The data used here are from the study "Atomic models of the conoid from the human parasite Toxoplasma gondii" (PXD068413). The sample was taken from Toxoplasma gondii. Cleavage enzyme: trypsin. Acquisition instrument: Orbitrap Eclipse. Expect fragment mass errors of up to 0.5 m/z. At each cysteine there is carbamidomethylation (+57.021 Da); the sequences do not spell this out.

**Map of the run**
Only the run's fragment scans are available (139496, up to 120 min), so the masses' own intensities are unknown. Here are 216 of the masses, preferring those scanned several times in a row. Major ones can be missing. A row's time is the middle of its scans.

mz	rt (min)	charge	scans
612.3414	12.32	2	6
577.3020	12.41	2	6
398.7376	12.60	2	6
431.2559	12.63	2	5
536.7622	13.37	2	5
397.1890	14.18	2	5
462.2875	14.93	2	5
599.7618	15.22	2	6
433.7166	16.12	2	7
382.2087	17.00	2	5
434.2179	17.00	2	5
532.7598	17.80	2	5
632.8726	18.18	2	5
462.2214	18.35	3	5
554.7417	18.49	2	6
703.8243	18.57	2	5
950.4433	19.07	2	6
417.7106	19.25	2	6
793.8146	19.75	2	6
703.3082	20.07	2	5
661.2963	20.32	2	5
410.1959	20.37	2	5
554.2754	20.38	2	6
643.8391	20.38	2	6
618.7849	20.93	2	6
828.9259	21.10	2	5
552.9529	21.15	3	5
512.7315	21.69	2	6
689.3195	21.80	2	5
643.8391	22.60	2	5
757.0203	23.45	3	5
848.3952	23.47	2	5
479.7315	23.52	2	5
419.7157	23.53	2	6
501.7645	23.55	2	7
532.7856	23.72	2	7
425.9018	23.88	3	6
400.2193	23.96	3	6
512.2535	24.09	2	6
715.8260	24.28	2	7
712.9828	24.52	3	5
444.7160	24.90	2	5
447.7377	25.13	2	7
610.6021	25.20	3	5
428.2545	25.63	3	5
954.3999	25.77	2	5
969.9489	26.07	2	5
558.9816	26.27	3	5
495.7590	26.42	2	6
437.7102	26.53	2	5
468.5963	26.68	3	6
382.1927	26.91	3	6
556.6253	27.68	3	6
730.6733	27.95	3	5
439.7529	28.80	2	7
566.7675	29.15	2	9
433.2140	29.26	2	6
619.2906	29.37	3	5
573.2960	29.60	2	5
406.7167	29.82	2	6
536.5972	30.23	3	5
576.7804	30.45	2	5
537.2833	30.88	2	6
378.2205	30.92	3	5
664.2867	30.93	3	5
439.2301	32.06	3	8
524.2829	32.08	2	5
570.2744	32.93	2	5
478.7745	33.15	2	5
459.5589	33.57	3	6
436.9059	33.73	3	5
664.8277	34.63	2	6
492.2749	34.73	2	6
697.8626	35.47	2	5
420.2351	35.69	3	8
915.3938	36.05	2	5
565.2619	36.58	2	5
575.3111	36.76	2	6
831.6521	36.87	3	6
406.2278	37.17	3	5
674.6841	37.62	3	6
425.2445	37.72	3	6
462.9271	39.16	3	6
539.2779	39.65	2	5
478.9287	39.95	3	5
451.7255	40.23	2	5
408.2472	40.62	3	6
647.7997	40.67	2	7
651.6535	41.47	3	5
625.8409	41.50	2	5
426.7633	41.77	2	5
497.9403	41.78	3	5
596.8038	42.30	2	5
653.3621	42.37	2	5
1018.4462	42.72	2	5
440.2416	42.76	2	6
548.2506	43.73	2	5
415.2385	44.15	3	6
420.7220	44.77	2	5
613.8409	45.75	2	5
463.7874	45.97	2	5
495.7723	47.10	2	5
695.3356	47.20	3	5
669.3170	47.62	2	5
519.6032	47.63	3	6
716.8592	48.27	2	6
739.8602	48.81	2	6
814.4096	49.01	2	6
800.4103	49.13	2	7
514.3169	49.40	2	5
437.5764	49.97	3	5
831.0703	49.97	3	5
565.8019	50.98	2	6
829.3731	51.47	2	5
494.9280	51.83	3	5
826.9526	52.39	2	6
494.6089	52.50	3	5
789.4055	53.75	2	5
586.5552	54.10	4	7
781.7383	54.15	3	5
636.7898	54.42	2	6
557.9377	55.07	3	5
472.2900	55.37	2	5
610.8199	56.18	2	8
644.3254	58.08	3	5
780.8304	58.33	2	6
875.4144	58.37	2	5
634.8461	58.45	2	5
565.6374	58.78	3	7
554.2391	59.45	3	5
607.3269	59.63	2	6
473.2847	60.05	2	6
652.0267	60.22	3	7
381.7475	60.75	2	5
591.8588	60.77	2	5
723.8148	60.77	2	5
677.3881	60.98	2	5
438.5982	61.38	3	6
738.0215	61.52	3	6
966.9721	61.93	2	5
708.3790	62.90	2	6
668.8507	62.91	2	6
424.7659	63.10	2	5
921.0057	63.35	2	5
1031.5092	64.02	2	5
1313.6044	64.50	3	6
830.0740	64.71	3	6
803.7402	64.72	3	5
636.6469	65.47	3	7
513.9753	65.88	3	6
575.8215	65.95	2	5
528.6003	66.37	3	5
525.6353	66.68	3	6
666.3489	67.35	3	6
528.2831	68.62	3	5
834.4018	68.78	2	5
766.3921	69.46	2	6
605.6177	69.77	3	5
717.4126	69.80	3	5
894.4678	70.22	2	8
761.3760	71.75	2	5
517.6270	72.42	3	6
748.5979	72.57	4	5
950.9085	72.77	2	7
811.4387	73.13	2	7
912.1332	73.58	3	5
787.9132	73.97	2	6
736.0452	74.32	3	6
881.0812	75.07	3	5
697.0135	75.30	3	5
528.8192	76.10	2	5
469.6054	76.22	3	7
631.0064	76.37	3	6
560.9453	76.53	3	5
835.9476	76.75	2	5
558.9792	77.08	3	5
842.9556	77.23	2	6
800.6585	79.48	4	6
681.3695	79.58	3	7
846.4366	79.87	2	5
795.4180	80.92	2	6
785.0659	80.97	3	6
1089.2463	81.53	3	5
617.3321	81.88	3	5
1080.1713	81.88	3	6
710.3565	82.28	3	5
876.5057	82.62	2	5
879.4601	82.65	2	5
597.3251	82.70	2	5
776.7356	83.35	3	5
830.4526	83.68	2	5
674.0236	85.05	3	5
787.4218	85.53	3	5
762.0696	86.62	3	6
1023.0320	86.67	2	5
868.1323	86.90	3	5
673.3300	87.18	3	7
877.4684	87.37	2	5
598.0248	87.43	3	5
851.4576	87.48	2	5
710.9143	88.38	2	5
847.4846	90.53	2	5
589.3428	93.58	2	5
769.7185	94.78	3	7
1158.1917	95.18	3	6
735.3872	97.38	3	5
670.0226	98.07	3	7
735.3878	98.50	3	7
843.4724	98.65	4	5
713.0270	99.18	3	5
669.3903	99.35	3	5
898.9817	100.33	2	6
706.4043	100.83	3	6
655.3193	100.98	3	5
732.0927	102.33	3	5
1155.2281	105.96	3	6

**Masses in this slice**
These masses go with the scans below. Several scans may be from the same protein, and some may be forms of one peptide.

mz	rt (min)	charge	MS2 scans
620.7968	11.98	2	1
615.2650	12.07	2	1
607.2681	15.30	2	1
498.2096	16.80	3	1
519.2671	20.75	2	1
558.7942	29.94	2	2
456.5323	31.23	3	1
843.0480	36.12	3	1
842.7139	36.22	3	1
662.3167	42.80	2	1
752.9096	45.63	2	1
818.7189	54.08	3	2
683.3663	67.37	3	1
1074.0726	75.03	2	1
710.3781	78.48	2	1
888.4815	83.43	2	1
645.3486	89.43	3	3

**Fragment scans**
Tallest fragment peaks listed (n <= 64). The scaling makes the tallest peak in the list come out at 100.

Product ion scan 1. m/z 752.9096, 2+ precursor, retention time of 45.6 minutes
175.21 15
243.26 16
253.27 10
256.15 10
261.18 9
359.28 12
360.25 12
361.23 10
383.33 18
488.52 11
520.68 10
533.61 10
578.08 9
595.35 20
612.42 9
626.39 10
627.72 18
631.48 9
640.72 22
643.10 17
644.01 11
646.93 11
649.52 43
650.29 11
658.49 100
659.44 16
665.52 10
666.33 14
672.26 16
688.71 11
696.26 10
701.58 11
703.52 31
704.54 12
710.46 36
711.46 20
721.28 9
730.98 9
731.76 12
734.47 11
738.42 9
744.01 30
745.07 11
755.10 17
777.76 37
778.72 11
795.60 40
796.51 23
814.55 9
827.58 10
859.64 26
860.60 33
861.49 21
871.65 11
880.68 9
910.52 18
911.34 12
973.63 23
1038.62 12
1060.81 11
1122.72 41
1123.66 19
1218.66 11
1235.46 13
Fragment matches: y1 (175.21), b3 (383.33), b5 (595.35), b6 (710.46), b6 M+1 (711.46), precursor-H2O++ (744.01), y7 (795.60), y7 M+1 (796.51), b8 (880.68), y8 (910.52), y8 M+1 (911.34), a10 (1038.62), y10 (1122.72), y10 M+1 (1123.66)
Rank 1: LLRPDDAVVSTYR
Estimated confidence: near certain

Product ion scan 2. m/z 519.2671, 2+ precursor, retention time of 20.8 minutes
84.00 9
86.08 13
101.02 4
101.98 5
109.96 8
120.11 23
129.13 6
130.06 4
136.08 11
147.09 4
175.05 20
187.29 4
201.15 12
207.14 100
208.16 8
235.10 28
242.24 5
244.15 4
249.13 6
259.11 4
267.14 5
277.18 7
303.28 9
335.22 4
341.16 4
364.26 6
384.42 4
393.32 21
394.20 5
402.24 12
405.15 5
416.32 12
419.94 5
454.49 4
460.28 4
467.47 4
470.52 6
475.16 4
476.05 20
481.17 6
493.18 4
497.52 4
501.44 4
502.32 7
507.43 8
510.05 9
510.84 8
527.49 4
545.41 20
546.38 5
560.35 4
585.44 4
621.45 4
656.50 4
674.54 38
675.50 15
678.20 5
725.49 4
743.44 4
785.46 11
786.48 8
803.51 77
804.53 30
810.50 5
Fragment matches: Imm-L/I (86.08), Imm-F (120.11), y1 (175.05), a2 (207.14), b2 (235.10), y2 (303.28), b3 (364.26), y6-H2O++ (393.32), y6++ (402.24), y3 (416.32), b4-H2O (475.16), y7++ (476.05), b4 (493.18), y4 (545.41), y4 M+1 (546.38), y5-H2O (656.50), y5 (674.54), y5 M+1 (675.50), y6-H2O (785.46), y6 (803.51), y6 M+1 (804.53)
Rank 1: SFEEELKR
Estimated confidence: near certain

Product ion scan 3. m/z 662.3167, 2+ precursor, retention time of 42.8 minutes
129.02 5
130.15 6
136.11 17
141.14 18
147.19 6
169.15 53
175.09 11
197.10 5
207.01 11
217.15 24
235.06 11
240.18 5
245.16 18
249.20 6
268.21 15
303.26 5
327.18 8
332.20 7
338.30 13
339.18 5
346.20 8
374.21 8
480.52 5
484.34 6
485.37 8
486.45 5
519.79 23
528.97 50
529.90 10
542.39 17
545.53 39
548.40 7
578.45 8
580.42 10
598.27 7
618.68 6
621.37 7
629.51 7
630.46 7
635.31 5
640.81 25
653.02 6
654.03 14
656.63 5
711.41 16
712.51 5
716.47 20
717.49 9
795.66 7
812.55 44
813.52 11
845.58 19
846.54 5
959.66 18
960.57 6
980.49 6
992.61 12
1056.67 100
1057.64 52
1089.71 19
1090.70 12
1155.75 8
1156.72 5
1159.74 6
Fragment matches: y1-NH3 (130.15), y1 (147.19), b2-H2O (217.15), b2 (235.06), b3 (332.20), y5 (542.39), y10++ (545.53), y6 (629.51), y7 (716.47), y7 M+1 (717.49), y8 (845.58), y8 M+1 (846.54), y9 (992.61), y10 (1089.71), y10 M+1 (1090.70)
Rank 1: M(+15.99)SPFESSPLNAK
Estimated confidence: near certain

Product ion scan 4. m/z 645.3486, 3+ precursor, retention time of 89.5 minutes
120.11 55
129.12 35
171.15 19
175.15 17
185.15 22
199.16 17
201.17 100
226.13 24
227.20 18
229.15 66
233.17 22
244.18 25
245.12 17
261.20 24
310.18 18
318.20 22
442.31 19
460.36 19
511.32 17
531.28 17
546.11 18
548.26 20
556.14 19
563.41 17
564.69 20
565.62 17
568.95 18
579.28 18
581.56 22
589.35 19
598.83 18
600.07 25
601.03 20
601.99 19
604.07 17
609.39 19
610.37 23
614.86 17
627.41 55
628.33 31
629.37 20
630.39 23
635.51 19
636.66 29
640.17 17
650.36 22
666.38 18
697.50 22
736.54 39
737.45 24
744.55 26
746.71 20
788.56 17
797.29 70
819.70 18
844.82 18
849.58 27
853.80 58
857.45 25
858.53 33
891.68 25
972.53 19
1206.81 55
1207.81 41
Fragment matches: Imm-F (120.11), y1-H2O (129.12), a2 (201.17), b2 (229.15), y2 (244.18), y4-H2O (442.31), y4 (460.36), y5 (589.35), b11++ (600.07), y10++ (604.07), y6 (736.54), y6 M+1 (737.45), y14++ (797.29), y7 (849.58), y15++ (853.80), b9 (972.53), y10 (1206.81), y10 M+1 (1207.81)
Rank 1: DLLGSNKPFLLFEDTPK
Estimated confidence: near certain

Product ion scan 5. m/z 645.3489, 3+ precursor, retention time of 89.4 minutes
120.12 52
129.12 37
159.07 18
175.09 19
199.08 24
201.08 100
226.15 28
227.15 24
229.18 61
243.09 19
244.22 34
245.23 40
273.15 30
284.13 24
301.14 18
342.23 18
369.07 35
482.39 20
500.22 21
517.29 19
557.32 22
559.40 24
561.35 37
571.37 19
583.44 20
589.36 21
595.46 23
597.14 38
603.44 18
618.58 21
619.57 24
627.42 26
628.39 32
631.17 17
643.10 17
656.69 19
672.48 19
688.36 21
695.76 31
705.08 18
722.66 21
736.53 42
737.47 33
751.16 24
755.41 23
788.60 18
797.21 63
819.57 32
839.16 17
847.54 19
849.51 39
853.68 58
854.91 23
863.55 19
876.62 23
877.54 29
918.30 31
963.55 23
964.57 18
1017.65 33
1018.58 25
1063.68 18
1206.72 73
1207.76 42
Same precursor as scan 4 and at about the same time. Recurring here: scan 4's b2, y2, y5, y6, y7, y10, y14++ and y15++.
Fragment matches: Imm-F (120.12), y1-H2O (129.12), a2 (201.08), y2-H2O (226.15), b2 (229.18), y2 (244.22), b3 (342.23), y5-H2O (571.37), y5 (589.36), y6 (736.53), y14++ (797.21), y7 (849.51), y15++ (853.68), y10 (1206.72), y10 M+1 (1207.76)
Rank 1: DLLGSNKPFLLFEDTPK
Estimated confidence: near certain

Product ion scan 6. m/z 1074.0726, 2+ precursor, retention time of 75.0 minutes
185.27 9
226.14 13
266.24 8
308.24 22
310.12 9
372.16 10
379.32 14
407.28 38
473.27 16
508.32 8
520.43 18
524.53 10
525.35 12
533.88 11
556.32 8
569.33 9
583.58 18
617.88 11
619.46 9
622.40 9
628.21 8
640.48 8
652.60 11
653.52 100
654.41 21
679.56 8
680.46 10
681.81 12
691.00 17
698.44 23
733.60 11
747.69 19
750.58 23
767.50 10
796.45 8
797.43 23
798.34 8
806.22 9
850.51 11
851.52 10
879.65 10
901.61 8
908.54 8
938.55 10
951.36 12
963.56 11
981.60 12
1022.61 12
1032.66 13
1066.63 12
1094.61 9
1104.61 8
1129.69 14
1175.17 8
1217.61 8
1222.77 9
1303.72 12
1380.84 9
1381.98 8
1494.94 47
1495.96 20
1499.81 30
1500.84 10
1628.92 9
Fragment matches: b3-H2O (226.14), b4 (372.16), b5 (473.27), y5 (556.32), y6 (653.52), y6 M+1 (654.41), b7-H2O (680.46), b14++ (691.00), b7 (698.44), y7-NH3 (750.58), y7 (767.50), b16++ (796.45), b18++ (901.61), y9-NH3 (908.54), b19++ (951.36), b10-H2O (963.56), b10 (981.60), a11 (1066.63), b11 (1094.61), b12 (1222.77), b14 (1380.84), b14 M+1 (1381.98), b15 (1494.94), b15 M+1 (1495.96)
Rank 1: AGDKTPQPSVLQSANPPIVID
Estimated confidence: near certain

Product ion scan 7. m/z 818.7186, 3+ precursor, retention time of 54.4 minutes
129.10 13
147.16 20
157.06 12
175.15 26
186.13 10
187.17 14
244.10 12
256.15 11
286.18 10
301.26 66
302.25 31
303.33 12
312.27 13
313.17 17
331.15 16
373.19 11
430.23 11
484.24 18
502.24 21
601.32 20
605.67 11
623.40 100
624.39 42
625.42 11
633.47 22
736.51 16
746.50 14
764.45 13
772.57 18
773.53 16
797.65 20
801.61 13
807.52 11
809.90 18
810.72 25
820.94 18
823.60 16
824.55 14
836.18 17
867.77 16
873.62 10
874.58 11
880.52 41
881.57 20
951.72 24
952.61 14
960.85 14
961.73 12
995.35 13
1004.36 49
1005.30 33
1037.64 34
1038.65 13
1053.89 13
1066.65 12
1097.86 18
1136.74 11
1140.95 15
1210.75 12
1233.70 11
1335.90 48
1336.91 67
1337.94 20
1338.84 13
Fragment matches: a2 (147.16), y1 or b2 (175.15), b3-H2O (244.10), b4-H2O (331.15), b5-H2O (430.23), y5 (623.40), y5 M+1 (624.39), y6 (736.51), b18-H2O++ (807.52), y7 (823.60), y17++ (867.77), y8 (880.52), y8 M+1 (881.57), y19-H2O++ or y9 (951.72), y19++ (960.85), y20++ (1004.36), y21++ (1053.89), y10 (1066.65), y23++ or b24++ (1140.95), y12 (1210.75)
Rank 1: SSSSVSSVTHGLDGSDAGSLPSTYR
Estimated confidence: near certain

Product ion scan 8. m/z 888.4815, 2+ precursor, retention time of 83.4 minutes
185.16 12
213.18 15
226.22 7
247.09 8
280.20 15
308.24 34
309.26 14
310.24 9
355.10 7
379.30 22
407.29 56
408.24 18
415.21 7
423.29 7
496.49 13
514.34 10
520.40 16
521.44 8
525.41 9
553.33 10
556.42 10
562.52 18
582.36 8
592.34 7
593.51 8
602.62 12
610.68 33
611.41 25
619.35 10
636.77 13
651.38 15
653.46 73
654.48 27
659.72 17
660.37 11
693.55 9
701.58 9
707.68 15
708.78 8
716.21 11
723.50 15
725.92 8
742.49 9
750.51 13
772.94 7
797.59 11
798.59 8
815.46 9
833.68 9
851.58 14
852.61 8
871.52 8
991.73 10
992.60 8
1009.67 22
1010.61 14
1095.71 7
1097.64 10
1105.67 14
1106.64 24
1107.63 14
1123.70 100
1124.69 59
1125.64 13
Against scan 6, the neutral mass is about 371.18 Da lighter. Shared peaks include that scan's y5 and y6. Shifted by that mass: that scan's b11 to 723.50 (b7 here), b12 to 851.58 (b8 here), b14 to 1009.67 (b10 here), b15 to 1123.70 (b11 here).
Fragment matches: y2 (247.09), b4-NH3 (407.29), b4-NH3 M+1 (408.24), y5 (556.42), a6 (582.36), b6-H2O (592.34), b6-NH3 (593.51), y6 (653.46), y6 M+1 (654.48), b7 (723.50), y7-NH3 (750.51), b8 (851.58), b8 M+1 (852.61), b10 (1009.67), b10 M+1 (1010.61), a11 (1095.71), b11-H2O (1105.67), b11-NH3 (1106.64), b11-NH3 M+1 (1107.63), b11 (1123.70), b11 M+1 (1124.69)
Rank 1: TPQPSVLQSANPPIVID
Estimated confidence: very likely

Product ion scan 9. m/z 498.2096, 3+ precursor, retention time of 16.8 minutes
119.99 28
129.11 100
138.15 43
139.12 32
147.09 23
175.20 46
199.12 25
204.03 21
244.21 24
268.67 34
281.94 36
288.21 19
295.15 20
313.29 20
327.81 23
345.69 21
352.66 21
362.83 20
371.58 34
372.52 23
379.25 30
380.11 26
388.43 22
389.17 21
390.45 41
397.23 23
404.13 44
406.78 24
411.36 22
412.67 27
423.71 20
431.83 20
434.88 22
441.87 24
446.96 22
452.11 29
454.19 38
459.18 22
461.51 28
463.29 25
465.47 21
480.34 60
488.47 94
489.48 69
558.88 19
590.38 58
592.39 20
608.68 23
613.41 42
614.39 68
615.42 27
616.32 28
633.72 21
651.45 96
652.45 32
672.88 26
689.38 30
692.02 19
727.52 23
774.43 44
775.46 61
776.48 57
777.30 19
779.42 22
Fragment matches: no ion series assigned
Rank 1: unknown

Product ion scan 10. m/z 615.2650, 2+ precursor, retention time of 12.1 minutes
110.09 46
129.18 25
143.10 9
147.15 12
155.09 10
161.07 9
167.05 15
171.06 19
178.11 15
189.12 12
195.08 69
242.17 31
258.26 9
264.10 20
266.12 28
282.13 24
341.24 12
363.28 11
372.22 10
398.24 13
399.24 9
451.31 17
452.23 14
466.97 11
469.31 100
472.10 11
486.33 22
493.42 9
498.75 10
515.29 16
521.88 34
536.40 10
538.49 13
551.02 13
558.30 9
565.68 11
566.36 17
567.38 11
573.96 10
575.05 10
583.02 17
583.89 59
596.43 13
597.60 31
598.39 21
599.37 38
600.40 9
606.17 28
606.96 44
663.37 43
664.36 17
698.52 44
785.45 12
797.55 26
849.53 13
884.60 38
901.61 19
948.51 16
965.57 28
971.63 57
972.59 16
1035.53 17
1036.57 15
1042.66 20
Fragment matches: Imm-H (110.09), a2 (167.05), b2 (195.08), b3-H2O (264.10), b3 (282.13), b4-H2O (363.28), y3 (451.31), y4 (566.36), precursor-H2O++ (606.17), y5 (663.37), y7 (849.53), y8 (948.51), y9 (1035.53)
Rank 1: GHSVADPDEM(+15.99)R
Estimated confidence: near certain

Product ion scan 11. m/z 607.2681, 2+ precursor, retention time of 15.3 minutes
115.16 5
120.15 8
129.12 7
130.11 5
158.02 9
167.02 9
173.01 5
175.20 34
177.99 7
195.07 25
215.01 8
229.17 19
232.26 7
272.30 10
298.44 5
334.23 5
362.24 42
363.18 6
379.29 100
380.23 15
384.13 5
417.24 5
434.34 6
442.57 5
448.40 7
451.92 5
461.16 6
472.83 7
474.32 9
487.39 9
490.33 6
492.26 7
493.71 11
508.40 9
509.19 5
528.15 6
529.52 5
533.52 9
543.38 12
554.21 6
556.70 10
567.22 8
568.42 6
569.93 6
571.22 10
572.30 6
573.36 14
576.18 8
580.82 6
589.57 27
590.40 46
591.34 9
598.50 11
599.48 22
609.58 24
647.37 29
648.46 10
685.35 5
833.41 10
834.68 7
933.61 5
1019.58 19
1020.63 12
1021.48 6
Relative to scan 10, the neutral mass is about 15.99 Da lighter. Recurring here: that scan's b2. Moved by the same mass: that scan's y5 to 647.37, y7 to 833.41, y9 to 1019.58.
Fragment matches: a2 (167.02), y1 (175.20), b2 (195.07), b5-H2O (434.34), b6 (567.22), precursor-H2O++ (598.50), y5 (647.37), y5 M+1 (648.46), y7 (833.41), y9 (1019.58), y9 M+1 (1020.63)
Rank 1: GHSVADPDEMR
Estimated confidence: very likely

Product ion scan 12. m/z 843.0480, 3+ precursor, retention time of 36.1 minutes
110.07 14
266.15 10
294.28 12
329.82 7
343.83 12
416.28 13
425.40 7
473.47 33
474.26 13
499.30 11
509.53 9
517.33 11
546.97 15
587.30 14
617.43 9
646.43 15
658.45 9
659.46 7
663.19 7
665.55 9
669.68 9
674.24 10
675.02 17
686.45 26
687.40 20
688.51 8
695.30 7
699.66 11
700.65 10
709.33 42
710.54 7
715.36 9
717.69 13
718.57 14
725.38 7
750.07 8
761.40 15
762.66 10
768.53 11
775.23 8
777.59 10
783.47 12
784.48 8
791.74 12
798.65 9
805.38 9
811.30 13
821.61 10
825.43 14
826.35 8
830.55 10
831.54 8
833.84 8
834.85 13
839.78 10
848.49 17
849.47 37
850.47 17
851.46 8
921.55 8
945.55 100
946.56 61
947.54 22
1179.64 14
Fragment matches: Imm-H (110.07), b2 (266.15), b5++ (294.28), b6++ (343.83), y4 (416.28), b7++ (425.40), y9++ (473.47), b9++ (509.53), y5 (517.33), y10++ (546.97), b5 (587.30), y6 (646.43), a6 (658.45), b12-H2O++ (665.55), b6 (686.45), y20+++ (725.38), y7 (761.40), b14++ (791.74), y16-H2O++ or y8-H2O (830.55), y16++ or b15++ (839.78), y8 (848.49), b7 (849.47), b7 M+1 (850.47), y9 (945.55), y11 (1179.64)
Rank 1: HQSPHVYPANTDSFPSDETPSGR with an M+1 precursor
Estimated confidence: near certain

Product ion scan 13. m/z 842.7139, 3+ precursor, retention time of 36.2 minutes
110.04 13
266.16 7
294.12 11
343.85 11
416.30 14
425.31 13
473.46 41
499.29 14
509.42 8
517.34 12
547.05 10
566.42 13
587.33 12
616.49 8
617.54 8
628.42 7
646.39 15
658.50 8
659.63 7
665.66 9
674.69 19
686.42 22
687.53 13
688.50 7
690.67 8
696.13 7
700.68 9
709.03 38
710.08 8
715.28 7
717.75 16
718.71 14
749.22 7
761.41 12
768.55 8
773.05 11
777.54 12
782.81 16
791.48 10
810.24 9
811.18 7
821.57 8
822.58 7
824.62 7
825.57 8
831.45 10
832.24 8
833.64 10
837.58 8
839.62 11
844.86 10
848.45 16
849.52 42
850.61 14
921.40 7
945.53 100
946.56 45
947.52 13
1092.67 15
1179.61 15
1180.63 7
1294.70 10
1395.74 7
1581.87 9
Fragment matches: b2 (266.16), b5++ (294.12), b6++ (343.85), y4 (416.30), y9++ (473.46), y5-H2O (499.29), b9++ (509.42), y5 (517.34), y10++ (547.05), b10++ (566.42), b5 (587.33), y6-H2O (628.42), y6 (646.39), a6 (658.50), b12++ (674.69), b6 (686.42), b13-H2O++ (709.03), b13++ (717.75), y7 (761.41), a7 (821.57), y16++ (839.62), y8 (848.45), b7 (849.52), b7 M+1 (850.61), y17++ (921.40), y9 (945.53), y10 (1092.67), y11 (1179.61), y11 M+1 (1180.63), y12 (1294.70), y13 (1395.74), b14 (1581.87)
Rank 1: HQSPHVYPANTDSFPSDETPSGR
Estimated confidence: near certain

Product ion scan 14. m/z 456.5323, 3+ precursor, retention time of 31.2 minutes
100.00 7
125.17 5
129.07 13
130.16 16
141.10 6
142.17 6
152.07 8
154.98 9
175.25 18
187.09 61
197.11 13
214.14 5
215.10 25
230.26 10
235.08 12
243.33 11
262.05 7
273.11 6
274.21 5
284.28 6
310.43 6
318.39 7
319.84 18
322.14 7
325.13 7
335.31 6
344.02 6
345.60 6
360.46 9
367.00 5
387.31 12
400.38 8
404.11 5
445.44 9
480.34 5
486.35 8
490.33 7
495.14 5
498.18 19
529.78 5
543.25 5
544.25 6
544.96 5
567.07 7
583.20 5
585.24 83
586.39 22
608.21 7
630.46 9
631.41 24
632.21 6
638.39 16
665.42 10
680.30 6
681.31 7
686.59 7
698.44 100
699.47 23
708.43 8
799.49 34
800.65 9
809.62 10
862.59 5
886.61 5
Fragment matches: y1 (175.25), y3 or b4 (387.31), y5-H2O (543.25), y6 (708.43)
Rank 1: SGNQTGDFSSPDR
Estimated confidence: very likely

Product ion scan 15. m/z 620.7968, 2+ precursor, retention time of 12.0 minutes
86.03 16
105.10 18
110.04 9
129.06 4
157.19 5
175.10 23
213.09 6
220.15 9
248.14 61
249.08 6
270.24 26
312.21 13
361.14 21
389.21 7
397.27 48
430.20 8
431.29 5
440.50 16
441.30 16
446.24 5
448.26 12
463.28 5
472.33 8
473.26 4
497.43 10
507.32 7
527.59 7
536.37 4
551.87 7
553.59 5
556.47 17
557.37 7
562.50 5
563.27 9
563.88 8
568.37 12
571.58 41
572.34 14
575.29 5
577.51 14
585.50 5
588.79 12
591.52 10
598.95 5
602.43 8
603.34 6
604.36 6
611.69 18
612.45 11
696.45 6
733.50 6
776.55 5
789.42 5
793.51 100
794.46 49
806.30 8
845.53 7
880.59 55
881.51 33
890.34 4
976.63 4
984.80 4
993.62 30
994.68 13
Fragment matches: Imm-L/I (86.03), Imm-H (110.04), y1-H2O (157.19), y1 (175.10), a2 (220.15), b2 (248.14), y2 (312.21), b3 (361.14), y6++ (397.27), b4-H2O (430.20), y3 or y7++ (440.50), b4 (448.26), y8++ (497.43), y4 (568.37), y9++ (577.51), precursor-H2O++ (611.69), y5 (696.45), y6 (793.51), y6 M+1 (794.46), y7 (880.59), y7 M+1 (881.51), y8-NH3 (976.63), y8 (993.62), y8 M+1 (994.68)
Rank 1: SCLSPQQQHR
Estimated confidence: near certain

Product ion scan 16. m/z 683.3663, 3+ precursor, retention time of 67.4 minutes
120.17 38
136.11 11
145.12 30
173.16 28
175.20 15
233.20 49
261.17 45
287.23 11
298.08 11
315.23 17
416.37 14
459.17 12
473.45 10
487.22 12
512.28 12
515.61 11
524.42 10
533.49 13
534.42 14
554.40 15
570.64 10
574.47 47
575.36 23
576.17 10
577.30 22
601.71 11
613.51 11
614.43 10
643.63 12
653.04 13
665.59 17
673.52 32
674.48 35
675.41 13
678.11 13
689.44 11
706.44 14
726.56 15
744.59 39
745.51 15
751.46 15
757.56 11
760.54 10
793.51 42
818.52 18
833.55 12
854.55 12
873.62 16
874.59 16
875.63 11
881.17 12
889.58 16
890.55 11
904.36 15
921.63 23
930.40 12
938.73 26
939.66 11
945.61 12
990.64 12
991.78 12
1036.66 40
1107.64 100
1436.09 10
Fragment matches: Imm-F (120.17), Imm-Y (136.11), a2 (145.12), b2 (173.16), y4 (416.37), b10++ (524.42), y6 (574.47), y6 M+1 (575.36), b6 (613.51), b12++ or y13-H2O++ (653.04), y7 (673.52), b7 or y8-H2O (726.56), y8 (744.59), y8 M+1 (745.51), y9 (873.62), b8 (889.58), b8 M+1 (890.55), y18++ (938.73), b9 (990.64)
Rank 1: TAGFVHLYTGQEAVSAGVIK
Estimated confidence: near certain

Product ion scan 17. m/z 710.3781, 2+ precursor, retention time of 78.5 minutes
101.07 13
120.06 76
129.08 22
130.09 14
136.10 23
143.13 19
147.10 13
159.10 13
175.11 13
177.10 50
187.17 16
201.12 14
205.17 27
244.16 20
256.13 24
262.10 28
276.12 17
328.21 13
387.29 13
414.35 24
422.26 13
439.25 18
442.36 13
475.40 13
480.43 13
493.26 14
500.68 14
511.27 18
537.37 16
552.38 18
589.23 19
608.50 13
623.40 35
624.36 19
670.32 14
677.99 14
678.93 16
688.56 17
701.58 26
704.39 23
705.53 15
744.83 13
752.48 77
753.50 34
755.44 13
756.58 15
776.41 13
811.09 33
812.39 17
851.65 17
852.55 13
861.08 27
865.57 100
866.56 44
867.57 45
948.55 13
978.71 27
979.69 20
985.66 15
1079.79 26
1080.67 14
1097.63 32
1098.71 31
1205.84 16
Fragment matches: Imm-Y (136.10), a2 (159.10), y1 (175.11), b2 (187.17), b3 (244.16), a5 (414.35), y3-NH3 (422.26), y3 (439.25), b5 (442.36), b6-H2O (537.37), y4 (552.38), y5 (623.40), y5 M+1 (624.36), precursor-H2O++ (701.58), y6 (752.48), y6 M+1 (753.50), y7 (865.57), y7 M+1 (866.56), y8 (978.71), y8 M+1 (979.69), y9 (1079.79), y9 M+1 (1080.67)
Rank 1: GEGPTLIEALTYR
Estimated confidence: near certain

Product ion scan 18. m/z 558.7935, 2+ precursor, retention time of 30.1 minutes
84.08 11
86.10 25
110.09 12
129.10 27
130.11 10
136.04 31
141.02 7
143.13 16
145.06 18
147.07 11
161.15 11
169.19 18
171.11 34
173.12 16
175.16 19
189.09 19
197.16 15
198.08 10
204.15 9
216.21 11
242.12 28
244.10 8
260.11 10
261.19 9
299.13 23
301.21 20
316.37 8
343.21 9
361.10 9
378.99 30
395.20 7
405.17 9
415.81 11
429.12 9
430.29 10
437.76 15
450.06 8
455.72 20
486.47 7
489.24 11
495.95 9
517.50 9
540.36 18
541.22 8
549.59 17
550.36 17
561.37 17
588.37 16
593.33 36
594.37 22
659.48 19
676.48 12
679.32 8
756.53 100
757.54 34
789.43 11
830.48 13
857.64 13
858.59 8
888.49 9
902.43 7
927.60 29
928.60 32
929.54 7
Fragment matches: a2 (161.15), b2-H2O (171.11), y1 (175.16), b2 (189.09), b3-H2O (242.12), b3 (260.11), b4-H2O (343.21), y6++ (378.99), a5 (430.29), y3 (489.24), y4 (588.37), y5 (659.48), y6 (756.53), y6 M+1 (757.54), y7 (857.64), y7 M+1 (858.59), y8 (928.60), y8 M+1 (929.54)
Rank 1: STATPAVWQR
Estimated confidence: near certain

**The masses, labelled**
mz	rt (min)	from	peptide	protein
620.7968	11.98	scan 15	SCLSPQQQHR	PDHE1A
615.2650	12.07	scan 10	GHSVADPDEM(+15.99)R	PDHE1A
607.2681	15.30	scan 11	GHSVADPDEMR	PDHE1A
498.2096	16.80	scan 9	no label	-
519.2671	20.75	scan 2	SFEEELKR	PDHE1A
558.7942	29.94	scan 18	STATPAVWQR	PDHE1A
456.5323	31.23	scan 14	SGNQTGDFSSPDR	PDHE1A
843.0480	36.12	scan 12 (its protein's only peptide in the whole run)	HQSPHVYPANTDSFPSDETPSGR with an M+1 precursor	Transmembrane protein (S8GJ16) (rests on one peptide)
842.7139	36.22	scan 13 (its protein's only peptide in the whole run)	HQSPHVYPANTDSFPSDETPSGR	Transmembrane protein (S8GJ16) (rests on one peptide)
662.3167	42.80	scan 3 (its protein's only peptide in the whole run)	M(+15.99)SPFESSPLNAK	RAP domain-containing protein (S8F8J4) (rests on one peptide)
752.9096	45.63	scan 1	LLRPDDAVVSTYR	PDHE1A
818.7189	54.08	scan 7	SSSSVSSVTHGLDGSDAGSLPSTYR	Uncharacterized protein (S8GDW1)
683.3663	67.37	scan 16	TAGFVHLYTGQEAVSAGVIK	PDHE1A
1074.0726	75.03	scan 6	AGDKTPQPSVLQSANPPIVID	PDHE1A
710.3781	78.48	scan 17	GEGPTLIEALTYR	PDHE1A
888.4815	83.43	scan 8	TPQPSVLQSANPPIVID	PDHE1A
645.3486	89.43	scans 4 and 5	DLLGSNKPFLLFEDTPK	Uncharacterized protein (S8GDW1)

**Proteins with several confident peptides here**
- Scans 1, 2, 6, 8, 10, 11, 14, 15, 16, 17 and 18: 10 peptides of Pyruvate dehydrogenase E1 component subunit alpha (PDHE1A, S8ENF7). These scans cover residues 228-250, 284-316, 445-454, 487-499, 502-512, 528-535 and 615-635 of its 635 residues.
- Scans 4, 5 and 7: 2 peptides of Uncharacterized protein (TGME49_204880, S8GDW1). These scans cover residues 38-62 and 157-173 of its 897 residues.